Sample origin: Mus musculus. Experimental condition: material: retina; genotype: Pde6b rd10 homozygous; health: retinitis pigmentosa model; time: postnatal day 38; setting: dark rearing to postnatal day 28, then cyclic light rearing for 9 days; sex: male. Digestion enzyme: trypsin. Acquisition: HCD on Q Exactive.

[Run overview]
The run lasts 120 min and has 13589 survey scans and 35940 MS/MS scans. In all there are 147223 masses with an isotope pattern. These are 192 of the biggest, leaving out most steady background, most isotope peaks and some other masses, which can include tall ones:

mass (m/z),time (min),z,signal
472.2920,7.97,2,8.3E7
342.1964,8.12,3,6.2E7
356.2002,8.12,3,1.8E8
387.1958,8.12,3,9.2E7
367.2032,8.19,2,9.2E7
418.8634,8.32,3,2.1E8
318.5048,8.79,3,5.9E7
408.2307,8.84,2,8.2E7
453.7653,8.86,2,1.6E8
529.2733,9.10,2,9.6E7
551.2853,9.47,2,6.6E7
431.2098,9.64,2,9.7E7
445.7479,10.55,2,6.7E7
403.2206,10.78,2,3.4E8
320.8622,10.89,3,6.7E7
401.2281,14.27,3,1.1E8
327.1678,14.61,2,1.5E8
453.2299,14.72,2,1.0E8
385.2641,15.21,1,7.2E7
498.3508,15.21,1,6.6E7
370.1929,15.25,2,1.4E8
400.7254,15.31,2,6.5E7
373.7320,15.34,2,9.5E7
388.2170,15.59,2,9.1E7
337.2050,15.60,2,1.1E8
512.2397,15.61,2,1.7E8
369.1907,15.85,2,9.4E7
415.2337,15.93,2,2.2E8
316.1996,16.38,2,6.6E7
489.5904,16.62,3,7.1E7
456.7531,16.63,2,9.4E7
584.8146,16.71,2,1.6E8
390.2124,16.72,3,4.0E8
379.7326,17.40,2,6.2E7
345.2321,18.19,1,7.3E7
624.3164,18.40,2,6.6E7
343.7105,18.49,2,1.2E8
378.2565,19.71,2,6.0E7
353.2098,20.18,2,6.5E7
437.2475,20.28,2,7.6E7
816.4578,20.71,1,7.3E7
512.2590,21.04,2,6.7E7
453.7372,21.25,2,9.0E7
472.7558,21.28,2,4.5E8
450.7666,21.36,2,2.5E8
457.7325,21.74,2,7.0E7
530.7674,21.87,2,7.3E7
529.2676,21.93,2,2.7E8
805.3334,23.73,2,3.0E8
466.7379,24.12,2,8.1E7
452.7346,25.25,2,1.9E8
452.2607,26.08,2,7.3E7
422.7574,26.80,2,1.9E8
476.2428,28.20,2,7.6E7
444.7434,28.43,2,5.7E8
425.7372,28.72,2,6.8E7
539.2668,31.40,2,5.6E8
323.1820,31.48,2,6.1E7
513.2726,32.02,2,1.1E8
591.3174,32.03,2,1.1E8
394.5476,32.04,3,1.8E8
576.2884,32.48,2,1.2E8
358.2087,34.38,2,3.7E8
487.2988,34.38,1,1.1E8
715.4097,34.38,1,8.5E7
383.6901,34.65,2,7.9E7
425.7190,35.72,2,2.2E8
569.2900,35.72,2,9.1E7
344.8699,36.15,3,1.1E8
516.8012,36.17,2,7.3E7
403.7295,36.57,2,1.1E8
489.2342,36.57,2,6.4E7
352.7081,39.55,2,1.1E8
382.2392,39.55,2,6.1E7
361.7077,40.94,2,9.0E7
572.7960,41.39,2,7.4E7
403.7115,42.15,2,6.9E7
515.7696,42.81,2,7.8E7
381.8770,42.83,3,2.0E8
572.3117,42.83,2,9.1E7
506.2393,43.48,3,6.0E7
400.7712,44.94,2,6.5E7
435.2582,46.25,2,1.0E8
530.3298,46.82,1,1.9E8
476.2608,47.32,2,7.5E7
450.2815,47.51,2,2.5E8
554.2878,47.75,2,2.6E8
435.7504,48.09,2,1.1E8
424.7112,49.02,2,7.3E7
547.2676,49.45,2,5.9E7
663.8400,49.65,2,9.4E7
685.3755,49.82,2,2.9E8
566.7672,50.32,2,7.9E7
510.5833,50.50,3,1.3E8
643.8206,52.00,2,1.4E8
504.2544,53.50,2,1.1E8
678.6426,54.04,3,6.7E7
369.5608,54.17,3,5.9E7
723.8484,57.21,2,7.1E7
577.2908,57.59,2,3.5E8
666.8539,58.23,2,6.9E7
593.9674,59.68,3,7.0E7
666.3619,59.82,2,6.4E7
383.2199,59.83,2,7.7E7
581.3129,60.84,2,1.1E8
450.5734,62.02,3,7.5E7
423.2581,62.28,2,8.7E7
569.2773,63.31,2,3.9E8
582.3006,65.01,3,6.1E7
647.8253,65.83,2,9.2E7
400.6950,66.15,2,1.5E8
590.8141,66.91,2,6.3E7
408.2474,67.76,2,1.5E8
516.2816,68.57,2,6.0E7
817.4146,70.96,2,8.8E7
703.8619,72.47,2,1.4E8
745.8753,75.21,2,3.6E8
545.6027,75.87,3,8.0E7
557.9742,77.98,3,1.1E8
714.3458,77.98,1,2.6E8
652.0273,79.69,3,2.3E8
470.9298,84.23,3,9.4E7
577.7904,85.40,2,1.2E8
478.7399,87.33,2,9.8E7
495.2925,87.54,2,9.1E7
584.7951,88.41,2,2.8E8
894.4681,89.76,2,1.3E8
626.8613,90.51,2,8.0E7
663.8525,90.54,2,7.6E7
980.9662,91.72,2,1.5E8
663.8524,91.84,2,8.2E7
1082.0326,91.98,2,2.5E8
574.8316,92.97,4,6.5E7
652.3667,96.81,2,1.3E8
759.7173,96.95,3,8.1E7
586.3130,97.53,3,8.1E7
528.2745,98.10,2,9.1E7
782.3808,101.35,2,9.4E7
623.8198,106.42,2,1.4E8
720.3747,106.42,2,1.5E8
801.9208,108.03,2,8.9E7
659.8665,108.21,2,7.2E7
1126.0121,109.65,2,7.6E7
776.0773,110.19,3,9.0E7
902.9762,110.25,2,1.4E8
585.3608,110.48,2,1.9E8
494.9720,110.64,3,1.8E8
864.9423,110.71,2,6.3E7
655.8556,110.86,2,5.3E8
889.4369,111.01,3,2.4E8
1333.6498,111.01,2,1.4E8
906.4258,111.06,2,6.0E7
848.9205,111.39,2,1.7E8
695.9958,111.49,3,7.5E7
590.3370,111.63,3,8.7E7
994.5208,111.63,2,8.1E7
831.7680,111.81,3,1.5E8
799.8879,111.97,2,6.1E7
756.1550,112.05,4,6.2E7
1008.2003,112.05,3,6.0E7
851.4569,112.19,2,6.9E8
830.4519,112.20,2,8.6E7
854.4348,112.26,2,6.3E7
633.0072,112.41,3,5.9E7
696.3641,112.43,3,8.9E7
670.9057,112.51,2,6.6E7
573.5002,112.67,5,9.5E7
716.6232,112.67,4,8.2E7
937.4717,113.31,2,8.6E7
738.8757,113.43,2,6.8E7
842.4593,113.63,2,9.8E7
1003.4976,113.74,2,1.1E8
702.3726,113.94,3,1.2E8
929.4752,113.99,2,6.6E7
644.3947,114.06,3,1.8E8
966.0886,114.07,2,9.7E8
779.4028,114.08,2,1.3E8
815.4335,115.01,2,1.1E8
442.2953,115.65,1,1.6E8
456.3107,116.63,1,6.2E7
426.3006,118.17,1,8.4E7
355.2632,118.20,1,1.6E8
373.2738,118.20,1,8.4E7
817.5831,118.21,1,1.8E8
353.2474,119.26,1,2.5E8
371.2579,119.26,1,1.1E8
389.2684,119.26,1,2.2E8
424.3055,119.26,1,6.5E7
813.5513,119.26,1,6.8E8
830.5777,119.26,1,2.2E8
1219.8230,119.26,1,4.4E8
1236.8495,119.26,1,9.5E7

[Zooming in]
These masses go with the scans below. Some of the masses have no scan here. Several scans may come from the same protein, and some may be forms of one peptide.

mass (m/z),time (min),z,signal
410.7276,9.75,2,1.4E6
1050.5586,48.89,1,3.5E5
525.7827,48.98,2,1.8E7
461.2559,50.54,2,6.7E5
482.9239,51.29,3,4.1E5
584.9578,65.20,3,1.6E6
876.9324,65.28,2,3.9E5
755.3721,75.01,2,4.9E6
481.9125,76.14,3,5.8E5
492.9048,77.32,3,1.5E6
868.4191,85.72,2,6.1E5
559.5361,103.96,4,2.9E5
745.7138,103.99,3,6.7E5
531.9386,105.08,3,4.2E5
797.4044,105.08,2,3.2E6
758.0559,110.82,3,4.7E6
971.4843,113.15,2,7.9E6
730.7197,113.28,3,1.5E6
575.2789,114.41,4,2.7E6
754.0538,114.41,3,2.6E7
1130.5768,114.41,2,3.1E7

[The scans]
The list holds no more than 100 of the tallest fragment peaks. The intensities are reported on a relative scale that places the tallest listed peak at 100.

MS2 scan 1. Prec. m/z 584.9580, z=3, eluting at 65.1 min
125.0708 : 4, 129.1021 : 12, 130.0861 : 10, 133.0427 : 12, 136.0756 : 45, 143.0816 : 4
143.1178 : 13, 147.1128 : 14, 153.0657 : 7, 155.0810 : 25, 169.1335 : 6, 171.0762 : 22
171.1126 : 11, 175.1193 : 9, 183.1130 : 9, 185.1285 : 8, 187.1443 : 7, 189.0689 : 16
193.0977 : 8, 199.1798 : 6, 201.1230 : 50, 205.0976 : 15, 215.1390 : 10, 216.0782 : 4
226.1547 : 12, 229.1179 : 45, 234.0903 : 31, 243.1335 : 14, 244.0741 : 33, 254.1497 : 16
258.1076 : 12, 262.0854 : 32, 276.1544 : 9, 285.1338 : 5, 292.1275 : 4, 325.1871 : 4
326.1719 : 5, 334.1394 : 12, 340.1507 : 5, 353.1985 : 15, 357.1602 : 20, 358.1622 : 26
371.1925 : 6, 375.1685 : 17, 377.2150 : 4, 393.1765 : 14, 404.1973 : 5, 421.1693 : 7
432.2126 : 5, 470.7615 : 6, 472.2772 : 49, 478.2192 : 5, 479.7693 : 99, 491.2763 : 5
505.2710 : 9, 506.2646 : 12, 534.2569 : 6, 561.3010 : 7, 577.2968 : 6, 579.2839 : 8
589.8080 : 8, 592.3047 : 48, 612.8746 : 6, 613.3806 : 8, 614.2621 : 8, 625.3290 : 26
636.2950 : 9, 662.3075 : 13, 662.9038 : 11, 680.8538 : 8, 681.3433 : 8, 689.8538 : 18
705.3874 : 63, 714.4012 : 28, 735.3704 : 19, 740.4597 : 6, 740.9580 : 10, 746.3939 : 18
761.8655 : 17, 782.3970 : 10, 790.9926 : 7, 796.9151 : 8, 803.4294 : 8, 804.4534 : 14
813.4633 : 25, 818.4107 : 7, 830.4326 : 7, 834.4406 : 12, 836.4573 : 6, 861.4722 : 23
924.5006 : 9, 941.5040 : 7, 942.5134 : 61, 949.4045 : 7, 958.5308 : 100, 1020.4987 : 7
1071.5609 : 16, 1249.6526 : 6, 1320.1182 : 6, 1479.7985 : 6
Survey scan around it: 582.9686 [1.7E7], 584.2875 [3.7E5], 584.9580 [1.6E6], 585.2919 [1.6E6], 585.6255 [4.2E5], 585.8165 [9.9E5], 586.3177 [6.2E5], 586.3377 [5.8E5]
Identified fragments: 129.1021 -> y_1-H2O, 130.0861 -> y_1-NH3, 133.0427 -> a_1, 136.0756 -> Y immonium, 147.1128 -> y_1, 155.0810 -> int PG, 183.1130 -> int LS-H2O, 187.1443 -> int TI-CO, 201.1230 -> int LS, 215.1390 -> int TI, 234.0903 -> a_2, 243.1335 -> int IE, 244.0741 -> b_2-H2O, 254.1497 -> int PGV, 258.1076 -> int EAG, 262.0854 -> b_2, 292.1275 -> int AGY, 353.1985 -> y_6(2+), 357.1602 -> b_3-H2O, 371.1925 -> int IEAG, 375.1685 -> b_3, 421.1693 -> int EAGY, 470.7615 -> y_9-H2O(2+), 479.7693 -> y_9(2+), 505.2710 -> y_4, 561.3010 -> y_10(2+), 579.2839 -> p-NH3(3+), 589.8080 -> y_11(2+), 592.3047 -> y_5, 614.2621 -> b_6-H2O, 625.3290 -> y_12(2+), 681.3433 -> y_13-NH3(2+), 689.8538 -> y_13(2+), 705.3874 -> y_6, 746.3939 -> y_14(2+), 796.9151 -> y_15(2+), 804.4534 -> y_7, 861.4722 -> y_8, 941.5040 -> y_9-NH3, 949.4045 -> b_9, 958.5308 -> y_9, 1249.6526 -> y_12
Interpretation: C[+57.0215]TIEAGYPGVLSSRDK
Confidence: very high
Looks chimeric with: VEEVELPVEK (2+, m/z 585.82): 229.1179 -> b_2, 276.1544 -> y_2, 358.1622 -> b_3, 472.2772 -> y_4, 714.4012 -> y_6, 942.5134 -> y_8, 1071.5609 -> y_9

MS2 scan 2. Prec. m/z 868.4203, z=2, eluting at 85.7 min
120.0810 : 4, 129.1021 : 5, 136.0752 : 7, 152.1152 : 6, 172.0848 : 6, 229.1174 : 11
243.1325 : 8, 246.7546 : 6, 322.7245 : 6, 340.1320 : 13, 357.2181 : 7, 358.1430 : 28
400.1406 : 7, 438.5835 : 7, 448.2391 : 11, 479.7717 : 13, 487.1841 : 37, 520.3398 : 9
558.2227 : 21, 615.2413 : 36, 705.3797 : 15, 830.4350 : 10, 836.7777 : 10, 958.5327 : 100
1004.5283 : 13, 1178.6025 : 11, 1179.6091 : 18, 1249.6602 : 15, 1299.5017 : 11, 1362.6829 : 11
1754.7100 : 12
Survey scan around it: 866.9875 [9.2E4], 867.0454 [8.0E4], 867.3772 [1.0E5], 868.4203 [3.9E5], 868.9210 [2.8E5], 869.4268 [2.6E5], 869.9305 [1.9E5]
Identified fragments: 129.1021 -> y_1-H2O, 136.0752 -> Y immonium, 243.1325 -> int IE, 340.1320 -> b_3-H2O, 358.1430 -> b_3, 479.7717 -> y_9(2+), 487.1841 -> b_4, 558.2227 -> b_5, 615.2413 -> b_6, 705.3797 -> y_6, 958.5327 -> y_9, 1178.6025 -> y_11, 1249.6602 -> y_12
Interpretation: C[+39.9949]TIEAGYPGVLSSRDK
Confidence: low

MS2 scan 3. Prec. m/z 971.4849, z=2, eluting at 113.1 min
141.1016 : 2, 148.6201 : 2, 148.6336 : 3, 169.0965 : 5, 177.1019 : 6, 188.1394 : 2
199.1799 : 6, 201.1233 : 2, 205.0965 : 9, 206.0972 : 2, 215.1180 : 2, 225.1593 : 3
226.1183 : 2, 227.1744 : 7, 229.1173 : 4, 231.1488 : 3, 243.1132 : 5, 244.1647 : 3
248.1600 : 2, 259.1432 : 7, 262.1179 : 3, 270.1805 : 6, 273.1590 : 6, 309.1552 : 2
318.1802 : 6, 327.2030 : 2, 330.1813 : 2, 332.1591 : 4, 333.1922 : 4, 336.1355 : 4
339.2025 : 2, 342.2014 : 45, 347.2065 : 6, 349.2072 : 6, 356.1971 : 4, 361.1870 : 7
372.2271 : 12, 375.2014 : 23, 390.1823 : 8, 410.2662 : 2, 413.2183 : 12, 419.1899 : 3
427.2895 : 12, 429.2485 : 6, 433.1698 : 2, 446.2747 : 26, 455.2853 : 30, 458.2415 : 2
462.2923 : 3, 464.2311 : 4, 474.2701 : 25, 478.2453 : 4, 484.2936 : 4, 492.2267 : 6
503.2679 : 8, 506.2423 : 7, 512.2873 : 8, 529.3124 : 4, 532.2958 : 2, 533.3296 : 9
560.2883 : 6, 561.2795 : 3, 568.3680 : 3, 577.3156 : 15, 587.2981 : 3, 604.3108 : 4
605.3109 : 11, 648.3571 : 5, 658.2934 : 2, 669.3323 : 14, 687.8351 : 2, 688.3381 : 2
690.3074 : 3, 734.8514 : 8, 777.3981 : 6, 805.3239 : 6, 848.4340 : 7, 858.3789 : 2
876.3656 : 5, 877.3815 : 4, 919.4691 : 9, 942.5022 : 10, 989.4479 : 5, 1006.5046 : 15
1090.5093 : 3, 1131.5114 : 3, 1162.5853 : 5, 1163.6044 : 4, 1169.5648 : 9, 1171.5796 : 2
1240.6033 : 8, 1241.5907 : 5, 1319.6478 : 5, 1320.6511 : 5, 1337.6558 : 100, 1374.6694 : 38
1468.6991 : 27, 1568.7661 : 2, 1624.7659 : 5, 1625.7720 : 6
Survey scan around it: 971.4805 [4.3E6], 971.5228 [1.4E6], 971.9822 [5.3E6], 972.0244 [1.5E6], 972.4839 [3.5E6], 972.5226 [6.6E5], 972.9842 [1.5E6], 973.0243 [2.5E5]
Identified fragments: 141.1016 -> int PA-CO, 169.0965 -> int PA, 177.1019 -> a_2, 205.0965 -> b_2, 248.1600 -> y_2, 270.1805 -> int LGV, 318.1802 -> b_3, 332.1591 -> int PAY, 347.2065 -> a_4, 349.2072 -> y_3, 375.2014 -> b_4, 419.1899 -> int PAYS, 446.2747 -> a_5, 462.2923 -> y_4, 474.2701 -> b_5, 533.3296 -> y_5, 577.3156 -> a_6, 587.2981 -> b_6-H2O, 605.3109 -> b_6, 648.3571 -> y_6, 669.3323 -> y_13(2+), 734.8514 -> y_14(2+), 777.3981 -> y_7, 848.4340 -> y_8, 919.4691 -> y_9, 1006.5046 -> y_10, 1169.5648 -> y_11, 1240.6033 -> y_12, 1319.6478 -> y_13-H2O, 1320.6511 -> y_13-H2O M+1, 1337.6558 -> y_13, 1468.6991 -> y_14
Interpretation: GFLGVMPAYSAAEDALTTK
Confidence: very high

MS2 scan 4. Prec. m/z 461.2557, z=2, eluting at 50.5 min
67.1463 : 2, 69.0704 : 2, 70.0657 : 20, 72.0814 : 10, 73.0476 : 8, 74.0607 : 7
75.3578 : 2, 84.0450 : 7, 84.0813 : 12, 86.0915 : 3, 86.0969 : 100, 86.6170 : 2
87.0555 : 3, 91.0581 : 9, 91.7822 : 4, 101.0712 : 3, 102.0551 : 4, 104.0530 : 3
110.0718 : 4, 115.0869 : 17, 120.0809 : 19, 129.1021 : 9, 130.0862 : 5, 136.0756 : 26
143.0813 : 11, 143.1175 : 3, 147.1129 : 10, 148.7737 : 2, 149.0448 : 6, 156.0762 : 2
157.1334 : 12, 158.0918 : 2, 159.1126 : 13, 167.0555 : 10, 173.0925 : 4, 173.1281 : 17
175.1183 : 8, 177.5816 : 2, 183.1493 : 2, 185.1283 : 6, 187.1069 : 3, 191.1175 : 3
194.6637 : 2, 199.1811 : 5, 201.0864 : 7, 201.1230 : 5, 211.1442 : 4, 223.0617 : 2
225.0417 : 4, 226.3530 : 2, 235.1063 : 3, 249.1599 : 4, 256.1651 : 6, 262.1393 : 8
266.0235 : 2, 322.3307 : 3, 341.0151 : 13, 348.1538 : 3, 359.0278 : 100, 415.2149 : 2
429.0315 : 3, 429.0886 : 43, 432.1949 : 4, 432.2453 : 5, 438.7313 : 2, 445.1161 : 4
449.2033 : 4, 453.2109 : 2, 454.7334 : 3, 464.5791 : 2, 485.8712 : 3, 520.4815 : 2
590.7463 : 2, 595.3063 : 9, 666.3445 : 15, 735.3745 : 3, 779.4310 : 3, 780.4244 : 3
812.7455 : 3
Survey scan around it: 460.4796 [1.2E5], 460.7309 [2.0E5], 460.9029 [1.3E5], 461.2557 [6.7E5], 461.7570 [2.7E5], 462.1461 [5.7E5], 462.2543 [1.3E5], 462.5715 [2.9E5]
Identified fragments: 84.0813 -> K-NH3 immonium, 86.0969 -> L/I immonium, 115.0869 -> a_2, 129.1021 -> y_1-H2O, 130.0862 -> y_1-NH3, 136.0756 -> Y immonium, 143.0813 -> b_2, 147.1129 -> y_1, 256.1651 -> b_3, 262.1393 -> y_2, 415.2149 -> y_4-NH3, 432.2453 -> y_4, 449.2033 -> int YGLD, 595.3063 -> y_5, 666.3445 -> y_6, 779.4310 -> y_7
Interpretation: AAIAYGLDK
Confidence: low
Also possible: AALAYGLDK - low
Mass alone cannot separate the I and L versions.

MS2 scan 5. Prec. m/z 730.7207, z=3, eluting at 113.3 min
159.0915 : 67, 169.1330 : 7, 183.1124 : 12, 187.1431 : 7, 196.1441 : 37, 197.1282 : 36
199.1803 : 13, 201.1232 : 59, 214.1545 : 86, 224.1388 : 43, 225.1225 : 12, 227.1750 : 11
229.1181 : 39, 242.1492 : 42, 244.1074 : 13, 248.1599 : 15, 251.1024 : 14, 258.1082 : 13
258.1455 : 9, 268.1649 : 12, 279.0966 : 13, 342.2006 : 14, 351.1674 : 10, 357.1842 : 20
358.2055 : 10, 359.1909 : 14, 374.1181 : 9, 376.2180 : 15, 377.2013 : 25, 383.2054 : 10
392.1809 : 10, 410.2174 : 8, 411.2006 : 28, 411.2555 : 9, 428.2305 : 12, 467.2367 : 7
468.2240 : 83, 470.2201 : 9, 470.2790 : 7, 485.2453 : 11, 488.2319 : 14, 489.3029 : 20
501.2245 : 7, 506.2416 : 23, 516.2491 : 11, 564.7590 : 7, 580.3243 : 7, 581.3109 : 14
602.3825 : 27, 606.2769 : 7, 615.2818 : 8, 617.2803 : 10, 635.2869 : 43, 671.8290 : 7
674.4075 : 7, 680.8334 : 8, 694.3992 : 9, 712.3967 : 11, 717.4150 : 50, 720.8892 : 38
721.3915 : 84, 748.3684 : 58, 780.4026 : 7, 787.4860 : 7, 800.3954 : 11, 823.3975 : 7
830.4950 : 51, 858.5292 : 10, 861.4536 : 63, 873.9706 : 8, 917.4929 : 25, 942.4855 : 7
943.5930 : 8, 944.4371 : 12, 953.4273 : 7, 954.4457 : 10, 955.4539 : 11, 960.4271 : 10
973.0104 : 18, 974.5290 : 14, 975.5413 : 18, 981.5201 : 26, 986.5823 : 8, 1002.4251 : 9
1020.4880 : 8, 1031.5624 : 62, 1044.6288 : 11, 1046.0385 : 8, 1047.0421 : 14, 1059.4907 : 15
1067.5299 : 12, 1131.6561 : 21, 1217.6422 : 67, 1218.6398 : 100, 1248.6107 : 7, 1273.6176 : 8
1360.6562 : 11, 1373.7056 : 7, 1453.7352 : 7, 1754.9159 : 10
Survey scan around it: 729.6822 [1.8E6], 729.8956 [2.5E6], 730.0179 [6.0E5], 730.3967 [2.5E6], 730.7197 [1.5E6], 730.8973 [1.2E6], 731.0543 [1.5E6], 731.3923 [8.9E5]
Identified fragments: 201.1232 -> a_2, 229.1181 -> b_2, 248.1599 -> y_2, 342.2006 -> int LLD, 358.2055 -> y_3-H2O, 359.1909 -> y_3-NH3, 376.2180 -> y_3, 392.1809 -> b_7-NH3(2+), 489.3029 -> y_4, 564.7590 -> b_10-H2O(2+), 602.3825 -> y_5, 615.2818 -> b_11-H2O(2+), 671.8290 -> b_12-H2O(2+), 680.8334 -> b_12(2+), 717.4150 -> y_6, 800.3954 -> b_7, 830.4950 -> y_7, 873.9706 -> y_15(2+), 917.4929 -> y_16(2+), 943.5930 -> y_8, 960.4271 -> b_8, 973.0104 -> y_17-NH3(2+), 981.5201 -> y_17(2+), 1044.6288 -> y_9, 1046.0385 -> y_18(2+), 1059.4907 -> b_9, 1131.6561 -> y_10, 1360.6562 -> b_12
Interpretation: VEQSAERC[+57.0215]VSTLLDLIQTK
Confidence: very high
Looks chimeric with: QLWGLLIEETEK (2+, m/z 729.90): 242.1492 -> b_2, 377.2013 -> y_3, 428.2305 -> b_3, 506.2416 -> y_4, 635.2869 -> y_5, 748.3684 -> y_6, 861.4536 -> y_7, 1031.5624 -> y_9, 1217.6422 -> y_10

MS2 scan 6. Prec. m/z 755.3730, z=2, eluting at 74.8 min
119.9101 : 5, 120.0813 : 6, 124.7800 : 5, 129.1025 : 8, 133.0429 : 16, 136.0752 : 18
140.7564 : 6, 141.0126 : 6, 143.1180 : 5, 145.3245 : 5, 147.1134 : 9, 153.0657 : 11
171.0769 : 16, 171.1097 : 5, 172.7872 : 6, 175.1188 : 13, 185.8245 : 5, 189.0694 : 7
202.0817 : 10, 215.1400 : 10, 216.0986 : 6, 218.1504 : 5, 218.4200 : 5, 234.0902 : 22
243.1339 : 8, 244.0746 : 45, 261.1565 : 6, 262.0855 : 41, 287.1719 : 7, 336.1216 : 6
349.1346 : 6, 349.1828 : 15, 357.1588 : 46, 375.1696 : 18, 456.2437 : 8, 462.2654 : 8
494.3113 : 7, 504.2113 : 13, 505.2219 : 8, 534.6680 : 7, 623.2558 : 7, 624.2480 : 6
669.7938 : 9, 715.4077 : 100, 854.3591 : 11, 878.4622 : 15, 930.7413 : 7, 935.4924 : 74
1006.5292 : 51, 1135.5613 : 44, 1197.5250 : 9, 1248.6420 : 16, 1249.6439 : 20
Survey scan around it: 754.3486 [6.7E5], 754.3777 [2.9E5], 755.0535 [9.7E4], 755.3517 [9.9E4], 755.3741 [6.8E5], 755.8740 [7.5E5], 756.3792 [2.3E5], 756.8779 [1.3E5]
Against scan 1, the neutral mass is about 243.12 Da lighter. Recurring here: scan 1's b_2 and b_3. Moved by the same mass: scan 1's y_5 to 349.1828 (y_3 here), y_6 to 462.2654 (y_4 here), y_9 to 715.4077 (y_7 here), y_12 to 1006.5292 (y_10 here).
Identified fragments: 133.0429 -> a_1, 136.0752 -> Y immonium, 175.1188 -> y_1, 215.1400 -> int TI, 234.0902 -> a_2, 243.1339 -> int IE, 244.0746 -> b_2-H2O, 262.0855 -> b_2, 349.1828 -> y_3, 357.1588 -> b_3-H2O, 375.1696 -> b_3, 462.2654 -> y_4, 504.2113 -> b_4, 715.4077 -> y_7, 878.4622 -> y_8, 935.4924 -> y_9, 1006.5292 -> y_10, 1135.5613 -> y_11, 1248.6420 -> y_12, 1249.6439 -> y_12 M+1
Interpretation: C[+57.0215]TIEAGYPGVLSSR
Confidence: very high

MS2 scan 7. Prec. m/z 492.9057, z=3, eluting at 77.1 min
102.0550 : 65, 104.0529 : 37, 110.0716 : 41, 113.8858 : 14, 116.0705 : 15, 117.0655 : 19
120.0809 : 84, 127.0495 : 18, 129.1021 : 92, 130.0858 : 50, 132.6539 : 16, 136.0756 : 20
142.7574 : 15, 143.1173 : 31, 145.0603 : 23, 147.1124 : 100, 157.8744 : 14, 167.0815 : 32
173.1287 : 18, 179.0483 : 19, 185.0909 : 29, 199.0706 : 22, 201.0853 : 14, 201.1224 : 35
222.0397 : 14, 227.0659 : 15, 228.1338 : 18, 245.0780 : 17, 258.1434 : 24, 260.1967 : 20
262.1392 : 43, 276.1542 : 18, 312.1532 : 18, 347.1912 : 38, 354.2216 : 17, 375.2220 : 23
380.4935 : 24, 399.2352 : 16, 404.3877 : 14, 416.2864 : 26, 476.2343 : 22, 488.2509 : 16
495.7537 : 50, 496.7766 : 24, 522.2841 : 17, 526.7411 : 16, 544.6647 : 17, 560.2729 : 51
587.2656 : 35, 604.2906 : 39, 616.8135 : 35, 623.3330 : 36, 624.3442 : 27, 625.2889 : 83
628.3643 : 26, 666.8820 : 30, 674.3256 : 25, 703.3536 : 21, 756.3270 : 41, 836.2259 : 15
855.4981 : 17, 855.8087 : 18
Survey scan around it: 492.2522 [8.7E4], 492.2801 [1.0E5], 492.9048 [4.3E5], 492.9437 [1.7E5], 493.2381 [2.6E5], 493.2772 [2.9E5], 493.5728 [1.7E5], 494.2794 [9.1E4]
Identified fragments: 102.0550 -> a_1, 104.0529 -> M immonium, 129.1021 -> y_1-H2O, 130.0858 -> y_1-NH3, 147.1124 -> y_1, 201.0853 -> int EA, 227.0659 -> b_2-H2O, 228.1338 -> int VQ, 245.0780 -> b_2, 258.1434 -> y_2-H2O, 276.1542 -> y_2, 347.1912 -> y_3, 399.2352 -> int IER, 476.2343 -> y_4, 495.7537 -> y_8(2+), 560.2729 -> y_9(2+), 587.2656 -> y_5-NH3, 604.2906 -> y_5, 616.8135 -> y_10(2+), 625.2889 -> b_5-H2O, 674.3256 -> y_11(2+), 703.3536 -> y_6, 756.3270 -> b_6-H2O
Interpretation: EDIERMVQEAEK
Confidence: very high

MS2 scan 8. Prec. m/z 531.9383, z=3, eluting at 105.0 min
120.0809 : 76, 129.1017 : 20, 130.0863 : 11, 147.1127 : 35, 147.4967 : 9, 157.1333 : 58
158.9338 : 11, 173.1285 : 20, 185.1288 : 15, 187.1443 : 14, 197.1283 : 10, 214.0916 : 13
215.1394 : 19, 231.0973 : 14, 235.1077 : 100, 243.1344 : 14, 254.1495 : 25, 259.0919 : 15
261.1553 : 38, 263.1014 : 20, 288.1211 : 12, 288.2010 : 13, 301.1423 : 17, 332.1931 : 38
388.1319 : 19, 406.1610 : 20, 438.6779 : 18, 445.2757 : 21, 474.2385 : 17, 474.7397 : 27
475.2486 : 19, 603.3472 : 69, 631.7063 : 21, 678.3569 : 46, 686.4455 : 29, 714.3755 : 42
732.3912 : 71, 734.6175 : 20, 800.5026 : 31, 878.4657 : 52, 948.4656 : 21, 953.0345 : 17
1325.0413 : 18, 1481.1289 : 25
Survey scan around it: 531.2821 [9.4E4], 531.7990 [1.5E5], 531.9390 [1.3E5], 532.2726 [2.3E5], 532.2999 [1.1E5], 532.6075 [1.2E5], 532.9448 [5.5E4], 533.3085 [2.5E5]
Identified fragments: 120.0809 -> F immonium, 129.1017 -> y_1-H2O, 130.0863 -> y_1-NH3, 147.1127 -> y_1, 187.1443 -> a_2, 197.1283 -> b_2-H2O, 215.1394 -> b_2, 261.1553 -> y_2, 288.1211 -> int EGT, 332.1931 -> y_3, 406.1610 -> int EEF, 445.2757 -> y_4, 603.3472 -> y_6, 714.3755 -> y_7-H2O, 732.3912 -> y_7
Interpretation: LTEEEFIEGTLANK
Confidence: very high

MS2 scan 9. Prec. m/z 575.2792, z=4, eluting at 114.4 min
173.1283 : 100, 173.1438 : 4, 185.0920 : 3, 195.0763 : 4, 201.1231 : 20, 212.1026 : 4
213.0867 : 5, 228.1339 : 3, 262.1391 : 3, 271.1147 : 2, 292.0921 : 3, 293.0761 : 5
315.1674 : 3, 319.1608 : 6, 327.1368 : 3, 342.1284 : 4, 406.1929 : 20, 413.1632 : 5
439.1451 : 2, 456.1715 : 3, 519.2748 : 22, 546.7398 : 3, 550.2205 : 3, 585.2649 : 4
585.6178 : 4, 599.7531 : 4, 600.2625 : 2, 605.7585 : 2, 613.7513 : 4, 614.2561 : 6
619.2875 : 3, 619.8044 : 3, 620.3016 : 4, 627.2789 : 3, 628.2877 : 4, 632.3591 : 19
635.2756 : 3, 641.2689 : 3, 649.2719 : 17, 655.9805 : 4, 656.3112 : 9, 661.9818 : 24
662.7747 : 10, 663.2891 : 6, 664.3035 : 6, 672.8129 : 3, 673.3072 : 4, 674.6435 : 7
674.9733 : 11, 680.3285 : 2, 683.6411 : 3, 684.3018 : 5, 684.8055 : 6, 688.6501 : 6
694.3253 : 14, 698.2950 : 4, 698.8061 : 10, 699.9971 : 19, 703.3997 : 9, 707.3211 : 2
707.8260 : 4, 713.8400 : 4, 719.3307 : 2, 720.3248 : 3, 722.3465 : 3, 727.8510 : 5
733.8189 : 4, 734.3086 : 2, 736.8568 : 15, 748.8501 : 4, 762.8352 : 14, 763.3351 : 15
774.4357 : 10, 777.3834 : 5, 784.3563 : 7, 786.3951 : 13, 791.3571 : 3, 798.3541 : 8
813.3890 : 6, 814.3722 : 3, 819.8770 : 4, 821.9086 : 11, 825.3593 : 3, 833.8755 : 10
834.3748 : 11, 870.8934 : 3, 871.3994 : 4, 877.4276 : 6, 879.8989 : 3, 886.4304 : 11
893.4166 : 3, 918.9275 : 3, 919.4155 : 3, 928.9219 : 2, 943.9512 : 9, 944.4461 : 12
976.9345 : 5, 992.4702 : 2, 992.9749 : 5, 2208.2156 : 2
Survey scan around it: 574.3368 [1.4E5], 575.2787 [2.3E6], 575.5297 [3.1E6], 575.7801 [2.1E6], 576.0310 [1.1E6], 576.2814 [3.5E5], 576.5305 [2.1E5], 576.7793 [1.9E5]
Identified fragments: nothing assigned
Interpretation: unknown

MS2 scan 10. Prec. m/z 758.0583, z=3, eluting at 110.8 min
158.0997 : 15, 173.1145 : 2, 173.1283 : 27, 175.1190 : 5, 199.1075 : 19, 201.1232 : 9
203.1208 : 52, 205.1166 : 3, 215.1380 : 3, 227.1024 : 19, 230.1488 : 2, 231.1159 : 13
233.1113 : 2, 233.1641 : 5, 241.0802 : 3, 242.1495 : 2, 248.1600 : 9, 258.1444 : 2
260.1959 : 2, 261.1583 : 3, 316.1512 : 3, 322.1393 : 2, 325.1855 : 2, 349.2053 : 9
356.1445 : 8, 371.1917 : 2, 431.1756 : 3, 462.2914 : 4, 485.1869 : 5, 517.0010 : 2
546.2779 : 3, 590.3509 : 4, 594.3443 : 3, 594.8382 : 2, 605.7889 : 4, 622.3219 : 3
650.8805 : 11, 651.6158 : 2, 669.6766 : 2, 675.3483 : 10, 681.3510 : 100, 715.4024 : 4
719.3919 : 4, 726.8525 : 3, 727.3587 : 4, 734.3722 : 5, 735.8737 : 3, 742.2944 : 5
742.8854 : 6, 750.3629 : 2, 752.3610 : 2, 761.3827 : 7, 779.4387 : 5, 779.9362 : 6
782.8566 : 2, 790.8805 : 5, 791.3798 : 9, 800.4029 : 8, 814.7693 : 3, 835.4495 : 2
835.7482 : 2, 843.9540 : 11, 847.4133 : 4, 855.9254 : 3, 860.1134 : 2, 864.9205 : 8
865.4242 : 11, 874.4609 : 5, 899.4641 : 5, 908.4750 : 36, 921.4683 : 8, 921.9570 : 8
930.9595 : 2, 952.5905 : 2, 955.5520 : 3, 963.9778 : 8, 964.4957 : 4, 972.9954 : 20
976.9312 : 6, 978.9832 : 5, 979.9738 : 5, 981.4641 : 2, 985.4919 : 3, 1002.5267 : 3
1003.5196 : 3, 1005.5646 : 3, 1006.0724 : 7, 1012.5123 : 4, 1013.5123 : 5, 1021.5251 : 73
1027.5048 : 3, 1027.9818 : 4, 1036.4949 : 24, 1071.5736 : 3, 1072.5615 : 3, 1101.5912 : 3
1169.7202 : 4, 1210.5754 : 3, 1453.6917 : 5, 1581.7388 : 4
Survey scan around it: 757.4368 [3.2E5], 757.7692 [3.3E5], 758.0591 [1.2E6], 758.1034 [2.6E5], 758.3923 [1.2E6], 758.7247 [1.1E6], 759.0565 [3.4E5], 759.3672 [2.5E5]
Identified fragments: 203.1208 -> a_2, 230.1488 -> y_2-H2O, 231.1159 -> b_2, 248.1600 -> y_2, 349.2053 -> y_3, 356.1445 -> int PEE, 371.1917 -> int QEL, 462.2914 -> y_4, 485.1869 -> int PEEE, 590.3509 -> y_5, 594.3443 -> y_10(2+), 650.8805 -> y_11(2+), 681.3510 -> y_17(3+), 715.4024 -> y_12(2+), 719.3919 -> y_6, 779.4387 -> y_13(2+), 779.9362 -> y_13(2+) M+1, 843.9540 -> y_14(2+), 899.4641 -> y_15-H2O(2+), 908.4750 -> y_15(2+), 972.9954 -> y_16(2+), 1012.5123 -> y_17-H2O(2+), 1021.5251 -> y_17(2+)
Interpretation: MVPEEEQELRAQLEQLTTK
Confidence: very high

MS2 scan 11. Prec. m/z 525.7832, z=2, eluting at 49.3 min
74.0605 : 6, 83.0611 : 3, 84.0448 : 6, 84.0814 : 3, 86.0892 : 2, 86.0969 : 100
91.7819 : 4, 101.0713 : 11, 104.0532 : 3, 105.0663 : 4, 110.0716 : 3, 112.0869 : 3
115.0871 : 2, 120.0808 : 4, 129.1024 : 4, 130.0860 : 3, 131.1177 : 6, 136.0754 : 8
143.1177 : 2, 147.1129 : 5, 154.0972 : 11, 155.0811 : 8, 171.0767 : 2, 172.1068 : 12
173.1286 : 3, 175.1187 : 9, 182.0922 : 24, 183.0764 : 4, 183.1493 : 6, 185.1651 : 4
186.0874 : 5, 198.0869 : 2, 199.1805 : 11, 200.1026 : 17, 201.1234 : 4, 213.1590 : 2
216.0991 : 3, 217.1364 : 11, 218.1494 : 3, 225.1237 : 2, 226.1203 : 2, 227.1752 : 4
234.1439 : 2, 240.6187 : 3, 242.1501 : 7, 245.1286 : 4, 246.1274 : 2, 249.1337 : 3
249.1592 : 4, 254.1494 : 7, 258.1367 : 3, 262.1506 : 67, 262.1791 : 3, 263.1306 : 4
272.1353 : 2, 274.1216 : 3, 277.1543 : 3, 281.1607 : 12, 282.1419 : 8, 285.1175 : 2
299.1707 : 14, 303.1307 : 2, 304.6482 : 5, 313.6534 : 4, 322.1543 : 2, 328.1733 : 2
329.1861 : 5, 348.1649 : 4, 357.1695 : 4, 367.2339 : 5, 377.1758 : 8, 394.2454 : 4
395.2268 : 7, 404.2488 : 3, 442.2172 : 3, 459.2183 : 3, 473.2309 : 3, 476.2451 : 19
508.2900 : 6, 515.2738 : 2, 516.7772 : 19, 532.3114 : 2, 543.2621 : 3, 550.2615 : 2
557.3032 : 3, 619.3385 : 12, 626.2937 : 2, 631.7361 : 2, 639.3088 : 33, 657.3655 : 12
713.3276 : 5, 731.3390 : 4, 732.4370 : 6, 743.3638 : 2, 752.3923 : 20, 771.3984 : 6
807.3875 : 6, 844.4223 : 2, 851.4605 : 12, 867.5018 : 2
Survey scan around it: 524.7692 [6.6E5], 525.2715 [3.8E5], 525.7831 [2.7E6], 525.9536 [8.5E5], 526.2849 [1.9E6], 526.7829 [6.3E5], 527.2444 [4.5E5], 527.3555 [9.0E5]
Identified fragments: 84.0448 -> Q-NH3 immonium, 86.0969 -> L/I immonium, 101.0713 -> a_1, 112.0869 -> R-NH3 immonium, 136.0754 -> Y immonium, 172.1068 -> a_2, 175.1187 -> y_1, 182.0922 -> b_2-H2O, 183.0764 -> b_2-NH3, 185.1651 -> int VL-CO, 200.1026 -> b_2, 213.1590 -> int VL, 249.1592 -> int LY-CO, 262.1506 -> y_2, 277.1543 -> int LY, 281.1607 -> b_3-H2O, 282.1419 -> b_3-NH3, 299.1707 -> b_3, 377.1758 -> y_3, 394.2454 -> b_4-H2O, 395.2268 -> b_4-NH3, 459.2183 -> y_4-NH3, 476.2451 -> y_4, 516.7772 -> p-H2O(2+), 557.3032 -> b_5-H2O, 639.3088 -> y_5, 657.3655 -> b_6-NH3, 752.3923 -> y_6, 771.3984 -> b_7-H2O, 851.4605 -> y_7
Interpretation: QAVLYVDSR
Confidence: very high

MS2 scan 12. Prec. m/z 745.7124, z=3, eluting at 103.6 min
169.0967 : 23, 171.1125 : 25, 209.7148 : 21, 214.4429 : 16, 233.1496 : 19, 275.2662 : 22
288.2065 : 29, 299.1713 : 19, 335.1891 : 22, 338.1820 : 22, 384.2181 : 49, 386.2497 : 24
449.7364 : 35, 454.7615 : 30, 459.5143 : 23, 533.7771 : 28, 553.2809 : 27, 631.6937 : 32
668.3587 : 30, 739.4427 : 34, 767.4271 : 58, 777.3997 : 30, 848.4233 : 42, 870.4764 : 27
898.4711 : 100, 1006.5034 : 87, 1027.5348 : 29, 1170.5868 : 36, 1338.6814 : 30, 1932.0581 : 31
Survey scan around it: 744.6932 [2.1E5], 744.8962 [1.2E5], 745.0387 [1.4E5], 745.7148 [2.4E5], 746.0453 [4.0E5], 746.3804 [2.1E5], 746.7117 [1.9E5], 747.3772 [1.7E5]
Compared with scan 3, this peptide measures about 293.16 Da heavier. Shared peaks include scan 3's y_7, y_8 and y_10. Shifted by that mass: scan 3's b_4 to 668.3587 (b_6 here), b_5 to 767.4271 (b_7 here), b_6 to 898.4711 (b_8 here).
Identified fragments: 169.0967 -> int PA, 171.1125 -> int LG, 384.2181 -> b_7(2+), 449.7364 -> b_8(2+), 533.7771 -> b_10(2+), 668.3587 -> b_6, 767.4271 -> b_7, 777.3997 -> y_7, 848.4233 -> y_8, 870.4764 -> a_8, 898.4711 -> b_8, 1006.5034 -> y_10
Interpretation: HRGFLGVMPAYSAAEDALTTK
Confidence: high

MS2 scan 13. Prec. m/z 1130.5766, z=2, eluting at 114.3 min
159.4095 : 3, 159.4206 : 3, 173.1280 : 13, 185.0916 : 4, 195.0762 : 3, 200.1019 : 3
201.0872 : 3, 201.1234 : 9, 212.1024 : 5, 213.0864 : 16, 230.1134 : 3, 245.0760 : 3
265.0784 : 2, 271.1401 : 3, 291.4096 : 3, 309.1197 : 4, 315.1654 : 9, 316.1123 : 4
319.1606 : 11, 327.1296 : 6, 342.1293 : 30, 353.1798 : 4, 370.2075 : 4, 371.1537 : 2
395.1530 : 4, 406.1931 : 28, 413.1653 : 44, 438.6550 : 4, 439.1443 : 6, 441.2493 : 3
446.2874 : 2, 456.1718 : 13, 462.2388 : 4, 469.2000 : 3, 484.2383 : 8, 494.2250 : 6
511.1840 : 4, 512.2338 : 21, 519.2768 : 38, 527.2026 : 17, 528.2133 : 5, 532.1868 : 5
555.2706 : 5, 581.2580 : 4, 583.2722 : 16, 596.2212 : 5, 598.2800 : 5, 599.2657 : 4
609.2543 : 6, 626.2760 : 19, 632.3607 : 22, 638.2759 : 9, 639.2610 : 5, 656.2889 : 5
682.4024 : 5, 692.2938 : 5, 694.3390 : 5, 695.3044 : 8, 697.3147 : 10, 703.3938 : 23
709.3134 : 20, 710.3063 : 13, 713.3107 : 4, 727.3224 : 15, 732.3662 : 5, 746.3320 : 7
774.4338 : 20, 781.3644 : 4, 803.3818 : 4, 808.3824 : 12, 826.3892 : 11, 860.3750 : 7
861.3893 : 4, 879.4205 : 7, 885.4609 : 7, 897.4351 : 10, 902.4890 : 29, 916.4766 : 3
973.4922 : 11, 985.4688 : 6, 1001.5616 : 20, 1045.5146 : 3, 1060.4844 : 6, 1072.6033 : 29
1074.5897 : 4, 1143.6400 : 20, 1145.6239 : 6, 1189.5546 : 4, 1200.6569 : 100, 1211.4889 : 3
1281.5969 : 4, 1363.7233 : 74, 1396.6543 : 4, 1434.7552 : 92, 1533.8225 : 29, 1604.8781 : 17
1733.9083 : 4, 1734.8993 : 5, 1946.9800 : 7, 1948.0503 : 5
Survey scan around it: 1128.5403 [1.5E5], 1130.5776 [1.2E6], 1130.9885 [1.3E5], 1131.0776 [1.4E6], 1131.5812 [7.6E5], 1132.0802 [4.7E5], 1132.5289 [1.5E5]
Identified fragments: 173.1280 -> a_2, 185.0916 -> int PD-CO, 200.1019 -> int QA, 201.0872 -> int EA, 201.1234 -> b_2, 212.1024 -> int NP, 213.0864 -> int PD, 245.0760 -> int DE, 271.1401 -> int QAA, 315.1654 -> b_3, 316.1123 -> int DEA, 319.1606 -> y_3, 327.1296 -> int NPD, 342.1293 -> int PDE, 370.2075 -> int AAVQ, 406.1931 -> y_4, 413.1653 -> int PDEA, 456.1718 -> int NPDE, 512.2338 -> int PDEAV, 519.2768 -> y_5, 583.2722 -> int PDEAVA, 632.3607 -> y_6, 638.2759 -> b_6-H2O, 639.2610 -> b_6-NH3, 656.2889 -> b_6, 703.3938 -> y_7, 709.3134 -> b_7-H2O, 710.3063 -> b_7-NH3, 727.3224 -> b_7, 774.4338 -> y_8, 808.3824 -> b_8-H2O, 826.3892 -> b_8, 879.4205 -> b_9-H2O, 885.4609 -> y_9-NH3, 897.4351 -> b_9, 902.4890 -> y_9, 973.4922 -> y_20(2+), 1001.5616 -> y_10, 1060.4844 -> b_10, 1072.6033 -> y_11, 1143.6400 -> y_12, 1200.6569 -> y_13, 1363.7233 -> y_14, 1434.7552 -> y_15, 1533.8225 -> y_16, 1604.8781 -> y_17, 1733.9083 -> y_18, 1734.8993 -> y_18 M+1
Interpretation: SINPDEAVAYGAAVQAAILSGDK
Confidence: very high

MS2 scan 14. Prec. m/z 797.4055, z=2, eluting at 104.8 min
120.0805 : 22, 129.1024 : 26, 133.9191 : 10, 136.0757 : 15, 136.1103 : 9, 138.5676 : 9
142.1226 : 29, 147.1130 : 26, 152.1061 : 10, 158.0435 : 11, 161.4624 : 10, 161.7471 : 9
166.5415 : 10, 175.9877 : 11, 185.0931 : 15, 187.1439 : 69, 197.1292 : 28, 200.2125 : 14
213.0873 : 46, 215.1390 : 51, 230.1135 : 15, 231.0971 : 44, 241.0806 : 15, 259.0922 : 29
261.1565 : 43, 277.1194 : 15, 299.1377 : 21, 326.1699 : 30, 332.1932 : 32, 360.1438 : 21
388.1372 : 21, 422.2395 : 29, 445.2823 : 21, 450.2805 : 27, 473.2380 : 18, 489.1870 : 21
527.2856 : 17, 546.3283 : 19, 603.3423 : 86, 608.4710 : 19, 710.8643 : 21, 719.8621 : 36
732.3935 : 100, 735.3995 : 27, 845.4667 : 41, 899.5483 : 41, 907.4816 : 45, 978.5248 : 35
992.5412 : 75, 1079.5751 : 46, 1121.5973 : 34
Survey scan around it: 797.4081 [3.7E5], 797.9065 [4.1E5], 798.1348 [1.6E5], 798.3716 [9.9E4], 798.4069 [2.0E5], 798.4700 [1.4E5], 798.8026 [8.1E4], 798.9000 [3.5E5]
Same neutral mass as scan 8, in a different charge state and at about the same time. Recurring here: that scan's b_2, y_1, y_2, y_3, y_4, y_6 and y_7.
Identified fragments: 120.0805 -> F immonium, 129.1024 -> y_1-H2O, 147.1130 -> y_1, 187.1439 -> a_2, 197.1292 -> b_2-H2O, 213.0873 -> int TE-H2O, 215.1390 -> b_2, 231.0971 -> int TE, 241.0806 -> int EE-H2O, 259.0922 -> int EE, 261.1565 -> y_2, 277.1194 -> int EF, 326.1699 -> b_3-H2O, 332.1932 -> y_3, 388.1372 -> int EEE, 445.2823 -> y_4, 489.1870 -> int TEEE, 546.3283 -> y_5, 603.3423 -> y_6, 732.3935 -> y_7, 845.4667 -> y_8, 992.5412 -> y_9, 1121.5973 -> y_10
Interpretation: LTEEEFIEGTLANK
Confidence: very high

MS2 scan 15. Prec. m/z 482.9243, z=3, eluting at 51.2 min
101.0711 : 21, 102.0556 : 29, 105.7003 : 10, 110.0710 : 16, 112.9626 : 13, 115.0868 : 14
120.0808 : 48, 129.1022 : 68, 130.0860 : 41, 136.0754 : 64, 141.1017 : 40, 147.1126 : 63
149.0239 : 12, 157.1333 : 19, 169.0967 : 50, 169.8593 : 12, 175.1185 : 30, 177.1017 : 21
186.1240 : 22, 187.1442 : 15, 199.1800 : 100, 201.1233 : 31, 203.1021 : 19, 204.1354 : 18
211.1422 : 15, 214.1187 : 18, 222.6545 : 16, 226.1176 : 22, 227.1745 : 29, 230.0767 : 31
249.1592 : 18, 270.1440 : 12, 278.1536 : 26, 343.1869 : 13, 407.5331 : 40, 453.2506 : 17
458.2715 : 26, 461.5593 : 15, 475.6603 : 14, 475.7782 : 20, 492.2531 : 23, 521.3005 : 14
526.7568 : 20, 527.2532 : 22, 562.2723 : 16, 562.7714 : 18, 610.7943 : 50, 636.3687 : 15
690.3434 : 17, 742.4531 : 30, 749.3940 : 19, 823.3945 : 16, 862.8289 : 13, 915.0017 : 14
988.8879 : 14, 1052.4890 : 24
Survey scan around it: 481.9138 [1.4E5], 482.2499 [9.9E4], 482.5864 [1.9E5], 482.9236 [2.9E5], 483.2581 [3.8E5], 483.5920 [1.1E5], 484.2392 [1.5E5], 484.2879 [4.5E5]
Identified fragments: 101.0711 -> Q immonium, 102.0556 -> E immonium, 120.0808 -> F immonium, 129.1022 -> y_1-H2O, 130.0860 -> y_1-NH3, 147.1126 -> y_1, 199.1800 -> a_2, 227.1745 -> b_2, 270.1440 -> int PAT, 407.5331 -> y_10(3+), 526.7568 -> y_8(2+), 562.2723 -> y_9(2+), 562.7714 -> y_9(2+) M+1, 610.7943 -> y_10(2+), 823.3945 -> y_6, 1052.4890 -> y_8
Interpretation: IIPATQEEDRFK
Confidence: high

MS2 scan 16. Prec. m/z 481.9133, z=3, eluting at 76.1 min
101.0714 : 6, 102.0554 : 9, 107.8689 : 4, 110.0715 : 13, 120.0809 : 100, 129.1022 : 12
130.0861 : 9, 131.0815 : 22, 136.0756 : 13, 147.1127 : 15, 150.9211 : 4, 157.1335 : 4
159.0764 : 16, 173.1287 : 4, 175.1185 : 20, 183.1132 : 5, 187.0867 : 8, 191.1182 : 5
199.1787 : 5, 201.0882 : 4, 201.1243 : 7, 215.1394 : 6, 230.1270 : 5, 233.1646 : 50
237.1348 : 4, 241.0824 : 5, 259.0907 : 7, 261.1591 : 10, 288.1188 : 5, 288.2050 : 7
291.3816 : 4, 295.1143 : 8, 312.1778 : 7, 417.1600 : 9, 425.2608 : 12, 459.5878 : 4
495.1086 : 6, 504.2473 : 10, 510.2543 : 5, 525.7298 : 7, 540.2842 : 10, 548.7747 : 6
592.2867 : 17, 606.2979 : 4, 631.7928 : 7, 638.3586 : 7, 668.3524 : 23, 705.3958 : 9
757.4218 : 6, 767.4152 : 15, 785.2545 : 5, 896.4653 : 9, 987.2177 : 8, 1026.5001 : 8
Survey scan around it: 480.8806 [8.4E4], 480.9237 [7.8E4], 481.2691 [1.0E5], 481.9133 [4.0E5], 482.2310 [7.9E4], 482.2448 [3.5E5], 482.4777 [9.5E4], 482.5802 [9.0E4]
Identified fragments: 101.0714 -> Q immonium, 102.0554 -> E immonium, 110.0715 -> H immonium, 120.0809 -> F immonium, 131.0815 -> int SA-CO, 159.0764 -> int SA, 173.1287 -> int LS-CO, 175.1185 -> y_1, 183.1132 -> int LS-H2O, 201.0882 -> int AE, 201.1243 -> int LS, 233.1646 -> a_2, 241.0824 -> int EE-H2O, 259.0907 -> int EE, 261.1591 -> b_2, 288.1188 -> int SAE, 288.2050 -> y_2, 417.1600 -> int SAEE, 425.2608 -> y_3, 504.2473 -> y_8-H2O(2+), 540.2842 -> y_4, 548.7747 -> y_9(2+), 592.2867 -> y_10(2+), 668.3524 -> y_5, 767.4152 -> y_6, 896.4653 -> y_7
Interpretation: FLSAEEVQDHLR
Confidence: very high

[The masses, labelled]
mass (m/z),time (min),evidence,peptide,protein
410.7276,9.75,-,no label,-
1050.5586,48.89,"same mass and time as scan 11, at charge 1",QAVLYVDSR,Crym
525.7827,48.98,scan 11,QAVLYVDSR,Crym
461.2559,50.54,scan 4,AAIAYGLDK (I or L uncertain),Hspa8 (or a close relative)
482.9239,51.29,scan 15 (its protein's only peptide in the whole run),IIPATQEEDRFK,Mpp3 (rests on one peptide)
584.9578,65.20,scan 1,C[+57.0215]TIEAGYPGVLSSRDK,Rlbp1
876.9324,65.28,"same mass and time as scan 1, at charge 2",C[+57.0215]TIEAGYPGVLSSRDK,Rlbp1
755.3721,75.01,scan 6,C[+57.0215]TIEAGYPGVLSSR,Rlbp1
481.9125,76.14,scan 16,FLSAEEVQDHLR,Crym
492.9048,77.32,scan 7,EDIERMVQEAEK,Hspa8
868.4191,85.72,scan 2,C[+39.9949]TIEAGYPGVLSSRDK (only a guess),"Rlbp1, if the peptide is right"
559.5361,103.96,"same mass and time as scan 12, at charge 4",HRGFLGVMPAYSAAEDALTTK,Crym
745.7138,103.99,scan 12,HRGFLGVMPAYSAAEDALTTK,Crym
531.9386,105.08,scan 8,LTEEEFIEGTLANK,Rcvrn
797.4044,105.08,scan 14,LTEEEFIEGTLANK,Rcvrn
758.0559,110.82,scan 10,MVPEEEQELRAQLEQLTTK,Rlbp1
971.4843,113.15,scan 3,GFLGVMPAYSAAEDALTTK,Crym
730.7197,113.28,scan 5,VEQSAERC[+57.0215]VSTLLDLIQTK,Ap1b1 (or a close relative)
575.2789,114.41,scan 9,no label,-
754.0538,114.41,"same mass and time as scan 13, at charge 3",SINPDEAVAYGAAVQAAILSGDK,Hspa8
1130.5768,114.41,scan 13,SINPDEAVAYGAAVQAAILSGDK,Hspa8

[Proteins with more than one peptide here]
- Scans 1, 6 and 10: 3 peptides of Retinaldehyde-binding protein 1 (Rlbp1, Q9Z275). These scans cover residues 10-28 and 138-153 of its 317 residues. Scan 2 may belong here too.
- Scans 3, 11, 12 and 16: 4 peptides of Ketimine reductase mu-crystallin (Crym, O54983). These scans cover residues 7-18, 55-75 and 242-250 of its 313 residues.
- Scans 4, 7 and 13: 3 peptides of Heat shock cognate 71 kDa protein (Hspa8, P63017). These scans cover residues 179-187, 362-384 and 513-524 of its 646 residues. 1 of the peptides could also come from a close relative.